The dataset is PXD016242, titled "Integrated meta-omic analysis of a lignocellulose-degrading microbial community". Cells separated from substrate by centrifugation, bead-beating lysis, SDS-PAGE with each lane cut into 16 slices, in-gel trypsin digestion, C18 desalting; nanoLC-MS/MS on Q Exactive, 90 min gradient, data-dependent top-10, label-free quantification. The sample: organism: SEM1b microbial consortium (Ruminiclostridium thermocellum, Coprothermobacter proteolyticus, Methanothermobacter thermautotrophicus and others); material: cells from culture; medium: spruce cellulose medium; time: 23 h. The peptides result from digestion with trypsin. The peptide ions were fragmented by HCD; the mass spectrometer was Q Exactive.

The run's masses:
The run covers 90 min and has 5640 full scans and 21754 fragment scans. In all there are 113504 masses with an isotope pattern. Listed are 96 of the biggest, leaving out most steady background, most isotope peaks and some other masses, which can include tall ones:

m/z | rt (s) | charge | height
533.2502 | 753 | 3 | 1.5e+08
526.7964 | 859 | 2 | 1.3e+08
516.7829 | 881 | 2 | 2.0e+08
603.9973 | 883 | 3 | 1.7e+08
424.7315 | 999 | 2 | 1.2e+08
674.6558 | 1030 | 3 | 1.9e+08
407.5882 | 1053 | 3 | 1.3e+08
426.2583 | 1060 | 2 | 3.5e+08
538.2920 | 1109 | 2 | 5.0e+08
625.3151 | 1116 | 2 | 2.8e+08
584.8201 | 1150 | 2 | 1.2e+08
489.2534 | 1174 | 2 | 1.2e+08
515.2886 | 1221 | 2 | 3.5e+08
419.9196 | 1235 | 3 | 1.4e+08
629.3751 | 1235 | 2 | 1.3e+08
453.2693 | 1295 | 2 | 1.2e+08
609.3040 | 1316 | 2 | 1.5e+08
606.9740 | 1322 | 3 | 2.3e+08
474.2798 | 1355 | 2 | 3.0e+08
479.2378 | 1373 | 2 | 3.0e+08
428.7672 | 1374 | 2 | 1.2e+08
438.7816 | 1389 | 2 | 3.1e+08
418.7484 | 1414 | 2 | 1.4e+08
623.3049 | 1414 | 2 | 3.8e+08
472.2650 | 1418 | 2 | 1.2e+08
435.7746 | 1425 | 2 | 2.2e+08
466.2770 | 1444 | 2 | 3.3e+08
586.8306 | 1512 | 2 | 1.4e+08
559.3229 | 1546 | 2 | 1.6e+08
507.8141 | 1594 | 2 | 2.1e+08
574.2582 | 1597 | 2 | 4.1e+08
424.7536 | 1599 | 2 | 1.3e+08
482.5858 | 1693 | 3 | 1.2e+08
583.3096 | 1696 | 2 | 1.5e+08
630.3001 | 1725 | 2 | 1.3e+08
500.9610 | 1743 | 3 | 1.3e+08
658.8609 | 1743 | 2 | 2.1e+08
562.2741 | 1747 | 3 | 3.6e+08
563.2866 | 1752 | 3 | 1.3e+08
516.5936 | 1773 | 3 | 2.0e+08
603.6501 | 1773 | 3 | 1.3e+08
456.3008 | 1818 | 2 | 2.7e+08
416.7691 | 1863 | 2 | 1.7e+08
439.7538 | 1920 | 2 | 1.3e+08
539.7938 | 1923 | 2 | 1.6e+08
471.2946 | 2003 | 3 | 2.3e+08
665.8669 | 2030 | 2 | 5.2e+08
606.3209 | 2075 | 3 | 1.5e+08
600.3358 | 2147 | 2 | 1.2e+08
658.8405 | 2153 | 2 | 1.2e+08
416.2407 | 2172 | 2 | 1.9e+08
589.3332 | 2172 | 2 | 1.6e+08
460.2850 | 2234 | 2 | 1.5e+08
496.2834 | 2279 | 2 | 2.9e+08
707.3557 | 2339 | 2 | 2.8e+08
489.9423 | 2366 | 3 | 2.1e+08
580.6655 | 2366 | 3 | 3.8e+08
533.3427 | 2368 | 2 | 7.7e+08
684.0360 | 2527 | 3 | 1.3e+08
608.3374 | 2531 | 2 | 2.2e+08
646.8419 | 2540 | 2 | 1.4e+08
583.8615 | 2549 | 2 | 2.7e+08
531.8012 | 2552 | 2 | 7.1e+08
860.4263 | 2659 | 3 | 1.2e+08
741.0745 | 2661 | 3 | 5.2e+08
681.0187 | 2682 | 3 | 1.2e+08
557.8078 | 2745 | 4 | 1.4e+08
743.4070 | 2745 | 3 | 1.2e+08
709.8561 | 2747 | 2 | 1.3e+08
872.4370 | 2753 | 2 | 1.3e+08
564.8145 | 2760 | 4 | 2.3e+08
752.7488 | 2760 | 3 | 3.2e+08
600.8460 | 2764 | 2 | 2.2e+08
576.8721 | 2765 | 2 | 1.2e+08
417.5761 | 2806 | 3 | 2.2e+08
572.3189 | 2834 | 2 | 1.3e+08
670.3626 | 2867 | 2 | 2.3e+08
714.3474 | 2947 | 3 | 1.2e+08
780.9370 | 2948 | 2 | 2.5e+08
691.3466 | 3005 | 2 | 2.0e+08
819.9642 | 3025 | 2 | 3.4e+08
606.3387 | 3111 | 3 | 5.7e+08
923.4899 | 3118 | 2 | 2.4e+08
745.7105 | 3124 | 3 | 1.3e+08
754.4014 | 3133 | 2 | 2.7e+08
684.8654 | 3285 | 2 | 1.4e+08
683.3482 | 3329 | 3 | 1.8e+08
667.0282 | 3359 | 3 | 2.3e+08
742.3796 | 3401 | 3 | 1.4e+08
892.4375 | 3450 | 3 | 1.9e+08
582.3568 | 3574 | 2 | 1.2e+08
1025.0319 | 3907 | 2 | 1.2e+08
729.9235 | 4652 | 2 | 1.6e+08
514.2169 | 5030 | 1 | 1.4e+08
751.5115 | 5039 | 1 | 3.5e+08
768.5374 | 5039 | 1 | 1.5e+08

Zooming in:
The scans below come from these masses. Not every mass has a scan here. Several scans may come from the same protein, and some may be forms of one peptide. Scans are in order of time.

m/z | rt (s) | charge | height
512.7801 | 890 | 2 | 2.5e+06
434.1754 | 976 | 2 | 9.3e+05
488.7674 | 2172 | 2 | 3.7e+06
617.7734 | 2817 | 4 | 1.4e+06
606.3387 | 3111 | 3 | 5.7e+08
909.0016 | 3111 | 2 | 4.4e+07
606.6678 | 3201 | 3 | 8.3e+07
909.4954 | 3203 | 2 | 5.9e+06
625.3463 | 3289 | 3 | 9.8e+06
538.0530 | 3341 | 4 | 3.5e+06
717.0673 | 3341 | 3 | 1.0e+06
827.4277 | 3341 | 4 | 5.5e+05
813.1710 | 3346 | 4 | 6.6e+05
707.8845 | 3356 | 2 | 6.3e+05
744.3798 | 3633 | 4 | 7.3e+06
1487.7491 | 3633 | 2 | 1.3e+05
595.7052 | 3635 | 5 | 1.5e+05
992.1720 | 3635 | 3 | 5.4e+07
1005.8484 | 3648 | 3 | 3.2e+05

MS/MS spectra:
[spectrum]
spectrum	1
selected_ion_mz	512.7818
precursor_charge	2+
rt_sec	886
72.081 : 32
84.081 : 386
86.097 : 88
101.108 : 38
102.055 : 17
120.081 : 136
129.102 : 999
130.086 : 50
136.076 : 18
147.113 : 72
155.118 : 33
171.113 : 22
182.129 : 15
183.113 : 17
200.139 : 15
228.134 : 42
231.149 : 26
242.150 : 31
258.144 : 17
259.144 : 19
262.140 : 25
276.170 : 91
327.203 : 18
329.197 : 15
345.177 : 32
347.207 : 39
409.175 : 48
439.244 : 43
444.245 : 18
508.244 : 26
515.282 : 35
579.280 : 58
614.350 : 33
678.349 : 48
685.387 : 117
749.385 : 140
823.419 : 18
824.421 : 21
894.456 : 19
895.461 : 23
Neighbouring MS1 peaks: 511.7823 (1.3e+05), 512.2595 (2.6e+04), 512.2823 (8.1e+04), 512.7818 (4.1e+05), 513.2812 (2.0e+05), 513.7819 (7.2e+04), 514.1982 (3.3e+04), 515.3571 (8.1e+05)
Plausible peptides:
1) FKAVAVM[Oxidation]DK | very strong, 99%
Labelled peaks: y1-H2O (129.102), Imm-K-NH3 (84.081), y7 (749.385), Imm-F (120.081), y7-CH4SO (685.387), b2 (276.170), y1 (147.113), y5 (579.280), y1-NH3 (130.086), y6 (678.349), y3 (409.175), y8(2+) (439.244), b3 (347.207), Imm-K (101.108), y5-CH4SO (515.282), y6-CH4SO (614.350), y3-CH4SO (345.177), Imm-V (72.081), internal AVA (242.150), y4 (508.244), y2 (262.140), b2-NH3 (259.144), y4-CH4SO (444.245), b3-H2O (329.197)

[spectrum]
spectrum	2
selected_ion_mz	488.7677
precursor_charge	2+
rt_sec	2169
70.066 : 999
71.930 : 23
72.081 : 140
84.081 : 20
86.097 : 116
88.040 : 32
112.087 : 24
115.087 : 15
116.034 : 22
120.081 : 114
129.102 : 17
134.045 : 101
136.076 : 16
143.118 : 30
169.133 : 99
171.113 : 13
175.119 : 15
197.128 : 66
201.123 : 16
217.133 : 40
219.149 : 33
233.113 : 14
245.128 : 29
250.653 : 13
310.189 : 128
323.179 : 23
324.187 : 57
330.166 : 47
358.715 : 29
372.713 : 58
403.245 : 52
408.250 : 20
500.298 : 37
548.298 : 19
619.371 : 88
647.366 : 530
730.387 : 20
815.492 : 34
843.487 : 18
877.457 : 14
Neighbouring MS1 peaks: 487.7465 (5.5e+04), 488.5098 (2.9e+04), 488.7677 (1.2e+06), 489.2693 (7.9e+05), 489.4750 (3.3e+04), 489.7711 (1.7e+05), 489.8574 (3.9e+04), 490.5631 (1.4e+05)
Plausible peptides:
1) VFRPFPVD | very strong, 99%
Labelled peaks: Imm-P (70.066), b5 (647.366), Imm-V (72.081), Imm-F (120.081), y1 (134.045), internal PV-CO (169.133), a5 (619.371), internal PV (197.128), b6(2+) (372.713), b5(2+) (324.187), b3 (403.245), y3 (330.166), internal PF-CO (217.133), b4 (500.298), a7 (815.492), a2 (219.149), Imm-D (88.040), internal PF (245.128), Imm-R-NH3 (112.087), y1-H2O (116.034), y6 (730.387), internal FRPF (548.298), b7 (843.487), y7 (877.457), y2 (233.113), b4(2+) (250.653)

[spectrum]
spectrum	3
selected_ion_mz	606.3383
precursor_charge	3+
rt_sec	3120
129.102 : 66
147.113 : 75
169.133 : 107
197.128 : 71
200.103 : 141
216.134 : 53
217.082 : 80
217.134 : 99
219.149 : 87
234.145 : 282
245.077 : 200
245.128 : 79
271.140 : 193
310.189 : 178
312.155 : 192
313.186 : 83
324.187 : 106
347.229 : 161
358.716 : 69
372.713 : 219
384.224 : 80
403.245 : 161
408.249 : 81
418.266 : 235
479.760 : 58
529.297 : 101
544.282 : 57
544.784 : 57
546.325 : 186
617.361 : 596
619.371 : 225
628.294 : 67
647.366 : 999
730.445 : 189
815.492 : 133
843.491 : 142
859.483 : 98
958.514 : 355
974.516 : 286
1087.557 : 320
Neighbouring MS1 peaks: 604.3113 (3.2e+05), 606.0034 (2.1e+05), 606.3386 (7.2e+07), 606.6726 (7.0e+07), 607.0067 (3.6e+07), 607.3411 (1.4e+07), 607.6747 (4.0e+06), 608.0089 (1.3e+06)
Against scan 2, this peptide measures about 840.47 Da heavier. Shared peaks include scan 2's b3, b5, b5(2+), b6(2+) and b7. Moved by the same mass: scan 2's y1 to 974.516 (y9 here).
Plausible peptides:
1) VFRPFPVDELAQALSK | very strong, 99%
Labelled peaks: b5 (647.366), y6 (617.361), b8 (958.514), b9 (1087.557), y9 (974.516), y2 (234.145), y4 (418.266), a5 (619.371), b6(2+) (372.713), internal DE (245.077), internal AQA (271.140), internal PVD (312.155), y7 (730.445), y5 (546.325), y3 (347.229), b3 (403.245), b7 (843.491), internal AQ (200.103), a7 (815.492), internal PV-CO (169.133), b5(2+) (324.187), y5-NH3 (529.297), internal PF-CO (217.134), y8 (859.483), a2 (219.149), internal LAQ (313.186), internal DE-CO (217.082), internal LAQA (384.224), internal PF (245.128), y1 (147.113), internal PV (197.128), y1-H2O (129.102), b8(2+) (479.760), b9(2+) iso1 (544.784), b9(2+) (544.282), y2-H2O (216.134)

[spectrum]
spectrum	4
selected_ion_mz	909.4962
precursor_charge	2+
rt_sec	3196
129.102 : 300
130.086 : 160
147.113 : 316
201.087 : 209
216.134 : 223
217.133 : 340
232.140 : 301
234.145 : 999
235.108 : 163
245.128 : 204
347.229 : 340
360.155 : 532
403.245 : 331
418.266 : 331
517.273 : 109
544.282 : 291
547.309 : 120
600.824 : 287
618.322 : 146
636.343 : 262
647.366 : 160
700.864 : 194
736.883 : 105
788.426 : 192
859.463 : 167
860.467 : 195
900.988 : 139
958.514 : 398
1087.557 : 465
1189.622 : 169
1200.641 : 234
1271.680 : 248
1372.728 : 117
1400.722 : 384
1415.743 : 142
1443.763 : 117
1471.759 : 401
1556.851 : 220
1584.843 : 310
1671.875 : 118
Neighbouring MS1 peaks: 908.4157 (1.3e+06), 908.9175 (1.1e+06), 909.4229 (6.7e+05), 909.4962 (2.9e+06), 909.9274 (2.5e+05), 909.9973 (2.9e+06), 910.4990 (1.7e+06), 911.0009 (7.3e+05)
Compared with scan 3, the neutral mass is about 0.98 Da heavier. Recurring here: scan 3's b5, b8, b9, b9(2+), y1, y2, y3 and y4. Shifted by that mass: that scan's y5 to 547.309, y8 to 860.467.
Plausible peptides:
1) VFRPFPVDELAQ[Deamidated]ALSK | very strong, 99%
Labelled peaks: y2 (234.145), b9 (1087.557), b13 (1471.759), b8 (958.514), b12 (1400.722), internal PF-CO (217.133), y3 (347.229), y4 (418.266), b3 (403.245), y1 (147.113), b14 (1584.843), y1-H2O (129.102), b9(2+) (544.282), b10(2+) (600.824), b11(2+) (636.343), b11 (1271.680), b10 (1200.641), y2-H2O (216.134), a14 (1556.851), internal AQ[Deamidated] (201.087), internal PF (245.128), y8 (860.467), b12(2+) (700.864), y1-NH3 (130.086), b5 (647.366), y13 (1415.743), parent-NH3(2+) (900.988), y5 (547.309), b15 (1671.875), a12 (1372.728), a13 (1443.763)

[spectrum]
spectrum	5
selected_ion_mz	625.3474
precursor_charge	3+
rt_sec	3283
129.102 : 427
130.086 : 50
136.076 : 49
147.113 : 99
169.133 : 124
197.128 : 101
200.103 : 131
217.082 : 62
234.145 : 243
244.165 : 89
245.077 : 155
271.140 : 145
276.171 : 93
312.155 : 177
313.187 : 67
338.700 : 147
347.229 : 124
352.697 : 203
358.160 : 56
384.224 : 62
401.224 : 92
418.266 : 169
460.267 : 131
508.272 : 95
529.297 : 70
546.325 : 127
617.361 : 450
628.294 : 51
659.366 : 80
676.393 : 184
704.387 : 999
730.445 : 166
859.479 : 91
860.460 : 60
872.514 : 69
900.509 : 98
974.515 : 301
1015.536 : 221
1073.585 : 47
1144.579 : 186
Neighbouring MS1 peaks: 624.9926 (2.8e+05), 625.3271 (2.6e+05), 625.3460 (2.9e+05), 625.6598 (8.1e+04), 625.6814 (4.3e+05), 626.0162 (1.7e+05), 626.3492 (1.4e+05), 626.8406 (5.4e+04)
Relative to scan 3, this peptide measures about 57.03 Da heavier. The peaks in common include that scan's y1, y2, y3, y4, y5, y6, y7 and y9. Shifted by that mass, divided by the ion's charge: that scan's b3 to 460.267, b5 to 704.387, b5(2+) to 352.697, b6(2+) to 401.224, b7 to 900.509.
Plausible peptides:
1) [Carbamidomethyl]-VFRPFPVDELAQALSK | moderate, 70%
2) something else | very weak, 30%
Labelled peaks: b5 (704.387), y6 (617.361), a1 (129.102), y9 (974.515), y2 (234.145), b8 (1015.536), b5(2+) (352.697), b9 (1144.579), a5 (676.393), internal PVD (312.155), y4 (418.266), y7 (730.445), internal DE (245.077), internal AQA (271.140), internal AQ (200.103), b3 (460.267), y5 (546.325), internal PV-CO (169.133), y3 (347.229), internal PV (197.128), y1 (147.113), b7 (900.509), b8(2+) (508.272), a2 (276.171), b6(2+) (401.224), y5-NH3 (529.297), a7 (872.514), internal LAQ (313.187), internal DE-CO (217.082), internal LAQA (384.224), internal DEL (358.160), y1-NH3 (130.086), y10 (1073.585)

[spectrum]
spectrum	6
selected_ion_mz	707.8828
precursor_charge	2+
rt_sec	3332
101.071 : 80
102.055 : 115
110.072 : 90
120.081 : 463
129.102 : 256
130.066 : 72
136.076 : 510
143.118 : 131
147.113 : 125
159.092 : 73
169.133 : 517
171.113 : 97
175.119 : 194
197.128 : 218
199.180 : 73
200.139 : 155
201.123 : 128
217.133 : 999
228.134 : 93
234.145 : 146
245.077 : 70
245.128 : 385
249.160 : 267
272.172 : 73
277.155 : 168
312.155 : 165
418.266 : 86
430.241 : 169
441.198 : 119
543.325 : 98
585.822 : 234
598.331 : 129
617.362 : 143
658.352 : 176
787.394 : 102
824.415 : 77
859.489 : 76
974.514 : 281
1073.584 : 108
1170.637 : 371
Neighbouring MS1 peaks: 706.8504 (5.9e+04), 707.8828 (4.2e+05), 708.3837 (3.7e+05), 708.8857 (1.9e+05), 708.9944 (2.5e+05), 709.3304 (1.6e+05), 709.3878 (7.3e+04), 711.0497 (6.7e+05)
Compared with scan 3, the neutral mass is about 402.24 Da lighter. Shared peaks include scan 3's y1, y2, y4, y6, y8 and y9. Shifted by that mass: that scan's b5 to 245.128 (b2 here).
Plausible peptides:
1) PFPVDELAQALSK | very strong, 99%
Labelled peaks: a2 (217.133), internal PV-CO (169.133), Imm-F (120.081), b2 (245.128), y11 (1170.637), y9 (974.514), y1-H2O (129.102), y11(2+) (585.822), internal PV (197.128), internal PVD (312.155), y2 (234.145), y6 (617.362), internal LS (201.123), y1 (147.113), internal PVDE (441.198), Imm-E (102.055), y10 (1073.584), y4 (418.266), Imm-Q (101.071), y8 (859.489), internal DE (245.077)

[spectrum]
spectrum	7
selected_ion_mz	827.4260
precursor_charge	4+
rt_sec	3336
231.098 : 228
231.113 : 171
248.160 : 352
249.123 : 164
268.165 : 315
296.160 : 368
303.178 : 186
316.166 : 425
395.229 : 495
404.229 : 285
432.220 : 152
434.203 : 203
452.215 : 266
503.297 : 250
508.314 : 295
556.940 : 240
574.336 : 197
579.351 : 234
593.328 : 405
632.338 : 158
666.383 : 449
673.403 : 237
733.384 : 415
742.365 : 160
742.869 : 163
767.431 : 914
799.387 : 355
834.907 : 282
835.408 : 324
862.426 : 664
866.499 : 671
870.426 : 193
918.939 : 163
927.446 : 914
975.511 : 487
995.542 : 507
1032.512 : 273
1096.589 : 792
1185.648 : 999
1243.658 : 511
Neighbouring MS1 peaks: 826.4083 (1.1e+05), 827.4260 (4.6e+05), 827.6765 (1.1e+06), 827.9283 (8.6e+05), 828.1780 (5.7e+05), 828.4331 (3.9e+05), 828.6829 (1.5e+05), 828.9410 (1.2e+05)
Plausible peptides:
1) FK[Carbamidomethyl]AVAVM[Oxidation]DKADSFNAAGGPLFTEVTSALFTK | weak, 45%
2) [Carbamidomethyl]-FKAVAVM[Oxidation]DKADSFNAAGGPLFTEVTSALFTK | very weak, 25%
3) something else | very weak, 30%
Labelled peaks, assuming the first: y7 (767.431), b18(2+) (927.446), y10 (1096.589), y8 (866.499), y11 (1243.658), y9 (995.542), y3 (395.229), y6 (666.383), b2-NH3 (316.166), b14(2+) (799.387), y2 (248.160), b15(2+) iso1 (835.408), internal GPL (268.165), y4 (508.314), b3 (404.229), b15(2+) (834.907), b20(2+) (1032.512), b4 (503.297), b15(3+) (556.940), b6 (673.403), y5 (579.351), internal TE (231.098), b5 (574.336), b16(2+) (870.426), internal FT-H2O (231.113), internal FT (249.123), b13(2+) iso1 (742.869), b18-NH3(2+) (918.939), b13(2+) (742.365)

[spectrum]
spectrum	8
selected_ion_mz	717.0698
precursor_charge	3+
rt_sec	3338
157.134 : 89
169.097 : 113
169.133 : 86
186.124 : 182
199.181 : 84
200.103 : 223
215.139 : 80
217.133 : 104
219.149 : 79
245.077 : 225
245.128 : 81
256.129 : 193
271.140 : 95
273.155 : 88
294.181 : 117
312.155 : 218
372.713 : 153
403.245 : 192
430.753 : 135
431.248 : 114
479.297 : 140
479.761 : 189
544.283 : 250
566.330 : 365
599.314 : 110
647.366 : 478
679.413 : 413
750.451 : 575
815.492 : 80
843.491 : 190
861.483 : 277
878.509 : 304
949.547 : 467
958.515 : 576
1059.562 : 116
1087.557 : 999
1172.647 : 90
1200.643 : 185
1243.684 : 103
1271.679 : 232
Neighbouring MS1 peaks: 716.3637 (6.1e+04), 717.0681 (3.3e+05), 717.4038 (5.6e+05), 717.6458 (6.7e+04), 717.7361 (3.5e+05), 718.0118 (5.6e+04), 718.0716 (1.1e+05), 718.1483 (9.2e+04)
Compared with scan 3, the neutral mass is about 332.19 Da heavier. Shared peaks include scan 3's b3, b5, b6(2+), b7, b8, b8(2+), b9 and b9(2+). Shifted by that mass: scan 3's y1 to 479.297 (y3 here), y2 to 566.330 (y4 here), y3 to 679.413 (y5 here), y4 to 750.451 (y6 here), y5 to 878.509 (y7 here).
Plausible peptides:
1) VFRPFPVDELAQALSK[Carbamidomethyl]FK | strong, 85%
2) something else | very weak, 15%
Labelled peaks: b9 (1087.557), b8 (958.515), y6 (750.451), b5 (647.366), y8 (949.547), y5 (679.413), y4 (566.330), y7 (878.509), y7-NH3 (861.483), b9(2+) (544.283), b11 (1271.679), internal DE (245.077), internal AQ (200.103), internal PVD (312.155), b3 (403.245), b7 (843.491), b8(2+) (479.761), b10 (1200.643), b6(2+) (372.713), y3 (479.297), y7-H2O(2+) (430.753), y2 (294.181), a9 (1059.562), y7-NH3(2+) (431.248), internal PF-CO (217.133), a11 (1243.684), internal AQA (271.140), a10 (1172.647), internal SK[Carbamidomethyl] (273.155), internal PF (245.128), a7 (815.492), a2 (219.149)

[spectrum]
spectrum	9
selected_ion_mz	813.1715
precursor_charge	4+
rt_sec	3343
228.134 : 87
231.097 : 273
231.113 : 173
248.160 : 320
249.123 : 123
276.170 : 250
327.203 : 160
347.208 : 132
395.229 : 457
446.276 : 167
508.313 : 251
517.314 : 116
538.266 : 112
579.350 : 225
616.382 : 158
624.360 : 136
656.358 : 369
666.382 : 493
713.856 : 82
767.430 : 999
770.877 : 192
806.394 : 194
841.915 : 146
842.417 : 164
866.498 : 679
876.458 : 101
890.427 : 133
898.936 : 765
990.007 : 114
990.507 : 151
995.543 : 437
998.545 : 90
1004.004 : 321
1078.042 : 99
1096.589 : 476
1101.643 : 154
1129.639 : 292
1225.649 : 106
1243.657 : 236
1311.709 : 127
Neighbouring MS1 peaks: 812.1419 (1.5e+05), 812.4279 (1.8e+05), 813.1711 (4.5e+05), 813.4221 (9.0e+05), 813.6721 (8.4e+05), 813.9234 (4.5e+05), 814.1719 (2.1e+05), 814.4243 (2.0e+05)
Plausible peptides:
1) FKAVAVM[Oxidation]DKADSFNAAGGPLFTEVTSALFTK | very strong, 99%
Labelled peaks: y7 (767.430), b18(2+) (898.936), y8 (866.498), y6 (666.382), y10 (1096.589), y3 (395.229), y9 (995.543), b20(2+) (1004.004), y2 (248.160), internal TE (231.097), y4 (508.313), b2 (276.170), y11 (1243.657), y5 (579.350), b15(2+) (806.394), b14(2+) (770.877), internal FT-H2O (231.113), b4 (446.276), b16(2+) iso1 (842.417), b6 (616.382), b16(2+) (841.915), b18-NH3(2+) (890.427), b3 (347.208), internal FT (249.123), b5 (517.314), y11-H2O (1225.649), y21-H2O(2+) (1078.042), b13(2+) (713.856)

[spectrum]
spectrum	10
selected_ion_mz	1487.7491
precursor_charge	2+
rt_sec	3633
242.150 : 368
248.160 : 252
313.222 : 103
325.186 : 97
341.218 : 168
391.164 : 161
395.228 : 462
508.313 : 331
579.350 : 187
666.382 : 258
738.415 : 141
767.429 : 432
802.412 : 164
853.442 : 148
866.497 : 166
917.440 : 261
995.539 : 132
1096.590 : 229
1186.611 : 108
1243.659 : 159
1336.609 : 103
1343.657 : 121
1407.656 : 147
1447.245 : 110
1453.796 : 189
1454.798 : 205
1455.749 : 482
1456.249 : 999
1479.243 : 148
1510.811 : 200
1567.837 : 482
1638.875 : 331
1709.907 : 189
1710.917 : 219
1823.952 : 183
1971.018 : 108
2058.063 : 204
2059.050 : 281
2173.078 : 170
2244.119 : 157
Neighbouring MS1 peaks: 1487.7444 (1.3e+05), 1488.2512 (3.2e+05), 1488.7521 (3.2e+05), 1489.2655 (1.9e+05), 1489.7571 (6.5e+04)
Against scan 9, the neutral mass is about 275.17 Da lighter. Recurring here: scan 9's y4, y5, y6, y7, y8, y9, y10 and y11. Moved by the same mass: that scan's b6 to 341.218 (b4 here).
Plausible peptides:
1) AVAVM[Oxidation]DKADSFNAAGGPLFTEVTSALFTK | very strong, 99%
Labelled peaks: parent-CH4SO(2+) iso1 (1456.249), parent-CH4SO(2+) (1455.749), y15 (1567.837), y3 (395.228), y7 (767.429), b3 (242.150), y16 (1638.875), y4 (508.313), y20 iso1 (2059.050), b9 (917.440), y6 (666.382), y2 (248.160), y10 (1096.590), y17 iso1 (1710.917), y13 iso1 (1454.798), y20 (2058.063), y14 (1510.811), y17 (1709.907), y13 (1453.796), y5 (579.350), y18 (1823.952), y21 (2173.078), b4 (341.218), y8 (866.497), b8 (802.412), internal M[Oxidation]DK (391.164), y11 (1243.659), y22 (2244.119), parent-NH3(2+) (1479.243), b9-CH4SO (853.442), b14 (1407.656), b8-CH4SO (738.415), y9 (995.539), b14-CH4SO (1343.657), y23(2+) (1186.611), y19 (1971.018), a4 (313.222), b13 (1336.609), internal GGPL (325.186)

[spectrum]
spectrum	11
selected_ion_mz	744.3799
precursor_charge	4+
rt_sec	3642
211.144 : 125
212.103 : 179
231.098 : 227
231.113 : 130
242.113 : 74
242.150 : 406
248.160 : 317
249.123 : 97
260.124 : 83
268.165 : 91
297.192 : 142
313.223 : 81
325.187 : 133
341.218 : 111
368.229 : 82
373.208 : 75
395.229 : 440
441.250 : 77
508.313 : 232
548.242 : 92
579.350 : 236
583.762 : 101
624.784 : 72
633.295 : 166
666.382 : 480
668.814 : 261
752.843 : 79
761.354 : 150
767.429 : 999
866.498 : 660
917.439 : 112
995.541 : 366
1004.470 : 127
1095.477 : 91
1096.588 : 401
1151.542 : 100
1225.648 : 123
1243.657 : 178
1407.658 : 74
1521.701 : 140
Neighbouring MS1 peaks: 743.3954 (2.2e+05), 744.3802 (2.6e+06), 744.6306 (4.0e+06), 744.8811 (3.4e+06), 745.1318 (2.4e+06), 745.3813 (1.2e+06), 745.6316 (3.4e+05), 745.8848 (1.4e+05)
The same neutral mass as scan 10, at another charge and at about the same time. The peaks in common include that scan's y4, y5, y6, y7, y8, y9, y10 and y11.
Plausible peptides:
1) AVAVM[Oxidation]DKADSFNAAGGPLFTEVTSALFTK | very strong, 99%
Labelled peaks: y7 (767.429), y8 (866.498), y6 (666.382), y3 (395.229), b3 (242.150), y10 (1096.588), y9 (995.541), y2 (248.160), b13(2+) (668.814), y5 (579.350), y4 (508.313), internal TE (231.098), internal GGP (212.103), y11 (1243.657), b12(2+) (633.295), b16(2+) (761.354), b16 (1521.701), internal GGPL (325.187), internal FT-H2O (231.113), b10 (1004.470), internal PL (211.144), y11-H2O (1225.648), b9 (917.439), b4 (341.218), b11 (1151.542), internal FT (249.123), internal GPL (268.165), internal TSA (260.124), a4 (313.223), b16-NH3(2+) (752.843), internal TSAL (373.208), b14 (1407.658), internal TSA-H2O (242.113), b12-NH3(2+) (624.784)

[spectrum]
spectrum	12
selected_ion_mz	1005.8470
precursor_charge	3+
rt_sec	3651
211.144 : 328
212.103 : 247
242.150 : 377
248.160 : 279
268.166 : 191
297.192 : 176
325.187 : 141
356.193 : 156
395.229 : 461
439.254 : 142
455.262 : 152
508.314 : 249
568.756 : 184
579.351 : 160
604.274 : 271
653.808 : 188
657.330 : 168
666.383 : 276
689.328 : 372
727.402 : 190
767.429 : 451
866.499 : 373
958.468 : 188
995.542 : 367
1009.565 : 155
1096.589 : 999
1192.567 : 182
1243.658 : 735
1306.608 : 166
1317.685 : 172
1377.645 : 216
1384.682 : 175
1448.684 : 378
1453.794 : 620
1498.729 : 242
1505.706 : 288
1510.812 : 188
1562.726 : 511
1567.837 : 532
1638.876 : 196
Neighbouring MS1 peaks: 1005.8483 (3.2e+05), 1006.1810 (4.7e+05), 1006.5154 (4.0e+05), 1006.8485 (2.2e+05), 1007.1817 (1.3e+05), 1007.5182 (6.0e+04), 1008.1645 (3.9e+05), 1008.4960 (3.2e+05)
Compared with scan 11, this peptide measures about 41.03 Da heavier. Recurring here: scan 11's y4, y5, y6, y7, y8, y9, y10 and y11. Moved by the same mass, divided by the ion's charge: that scan's b9 to 958.468, b11 to 1192.567, b12(2+) to 653.808, b13(2+) to 689.328, b14 to 1448.684.
Plausible peptides:
1) AVAVMDK[Carbamidomethyl]ADSFNAAGGPLFTEVTSALFTK | weak, 55%
2) AVAVMDKAD[Carbamidomethyl]SFNAAGGPLFTEVTSALFTK | very weak, 10%
3) AVAVMD[Carbamidomethyl]KADSFNAAGGPLFTEVTSALFTK | very weak, 10%
4) something else | very weak, 25%
Labelled peaks, assuming the first: y10 (1096.589), y11 (1243.658), y13 (1453.794), y15 (1567.837), b16 (1562.726), y3 (395.229), y7 (767.429), b14 (1448.684), b3 (242.150), y8 (866.499), b13(2+) (689.328), y9 (995.542), internal PL (211.144), b15 (1505.706), y2 (248.160), y6 (666.383), y4 (508.314), internal GGP (212.103), b13 (1377.645), y16 (1638.876), internal GPL (268.166), y13(2+) (727.402), b9 (958.468), b12(2+) (653.808), y14 (1510.812), b11 (1192.567), b27(2+) (1384.682), b12 (1306.608), y5 (579.351), internal GGPL (325.187)

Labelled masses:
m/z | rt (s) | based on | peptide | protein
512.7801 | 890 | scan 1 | FKAVAVM[Oxidation]DK | Pyruvate flavodoxin/ferredoxin oxidoreductase domain protein (A3DI15)
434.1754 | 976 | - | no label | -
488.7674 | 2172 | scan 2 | VFRPFPVD | Pyruvate flavodoxin/ferredoxin oxidoreductase domain protein (A3DI15)
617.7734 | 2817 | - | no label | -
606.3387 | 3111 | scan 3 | VFRPFPVDELAQALSK | Pyruvate flavodoxin/ferredoxin oxidoreductase domain protein (A3DI15)
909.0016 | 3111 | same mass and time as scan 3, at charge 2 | VFRPFPVDELAQALSK | Pyruvate flavodoxin/ferredoxin oxidoreductase domain protein (A3DI15)
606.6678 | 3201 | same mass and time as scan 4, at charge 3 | VFRPFPVDELAQ[Deamidated]ALSK | Pyruvate flavodoxin/ferredoxin oxidoreductase domain protein (A3DI15)
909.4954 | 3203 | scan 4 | VFRPFPVDELAQ[Deamidated]ALSK | Pyruvate flavodoxin/ferredoxin oxidoreductase domain protein (A3DI15)
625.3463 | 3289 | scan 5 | [Carbamidomethyl]-VFRPFPVDELAQALSK (uncertain) | Pyruvate flavodoxin/ferredoxin oxidoreductase domain protein (A3DI15), if the peptide is right
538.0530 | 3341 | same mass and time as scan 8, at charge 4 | VFRPFPVDELAQALSK[Carbamidomethyl]FK | Pyruvate flavodoxin/ferredoxin oxidoreductase domain protein (A3DI15)
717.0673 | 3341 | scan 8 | VFRPFPVDELAQALSK[Carbamidomethyl]FK | Pyruvate flavodoxin/ferredoxin oxidoreductase domain protein (A3DI15)
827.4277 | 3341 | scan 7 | FK[Carbamidomethyl]AVAVM[Oxidation]DKADSFNAAGGPLFTEVTSALFTK (only a guess) | Pyruvate flavodoxin/ferredoxin oxidoreductase domain protein (A3DI15), if the peptide is right
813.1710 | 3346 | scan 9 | FKAVAVM[Oxidation]DKADSFNAAGGPLFTEVTSALFTK | Pyruvate flavodoxin/ferredoxin oxidoreductase domain protein (A3DI15)
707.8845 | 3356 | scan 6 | PFPVDELAQALSK | Pyruvate flavodoxin/ferredoxin oxidoreductase domain protein (A3DI15)
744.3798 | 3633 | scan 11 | AVAVM[Oxidation]DKADSFNAAGGPLFTEVTSALFTK | Pyruvate flavodoxin/ferredoxin oxidoreductase domain protein (A3DI15)
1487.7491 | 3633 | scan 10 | AVAVM[Oxidation]DKADSFNAAGGPLFTEVTSALFTK | Pyruvate flavodoxin/ferredoxin oxidoreductase domain protein (A3DI15)
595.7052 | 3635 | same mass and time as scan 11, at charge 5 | AVAVM[Oxidation]DKADSFNAAGGPLFTEVTSALFTK | Pyruvate flavodoxin/ferredoxin oxidoreductase domain protein (A3DI15)
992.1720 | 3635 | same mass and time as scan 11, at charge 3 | AVAVM[Oxidation]DKADSFNAAGGPLFTEVTSALFTK | Pyruvate flavodoxin/ferredoxin oxidoreductase domain protein (A3DI15)
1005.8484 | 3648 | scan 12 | AVAVMDK[Carbamidomethyl]ADSFNAAGGPLFTEVTSALFTK (uncertain) | Pyruvate flavodoxin/ferredoxin oxidoreductase domain protein (A3DI15), if the peptide is right

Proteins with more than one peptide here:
- Scans 1, 2, 3, 4, 6, 8, 9, 10 and 11: 7 peptides of Pyruvate flavodoxin/ferredoxin oxidoreductase domain protein (Cthe_2392, A3DI15, Acetivibrio thermocellus). These scans cover residues 297-343 of its 394 residues. Scans 5, 7 and 12 may belong here too.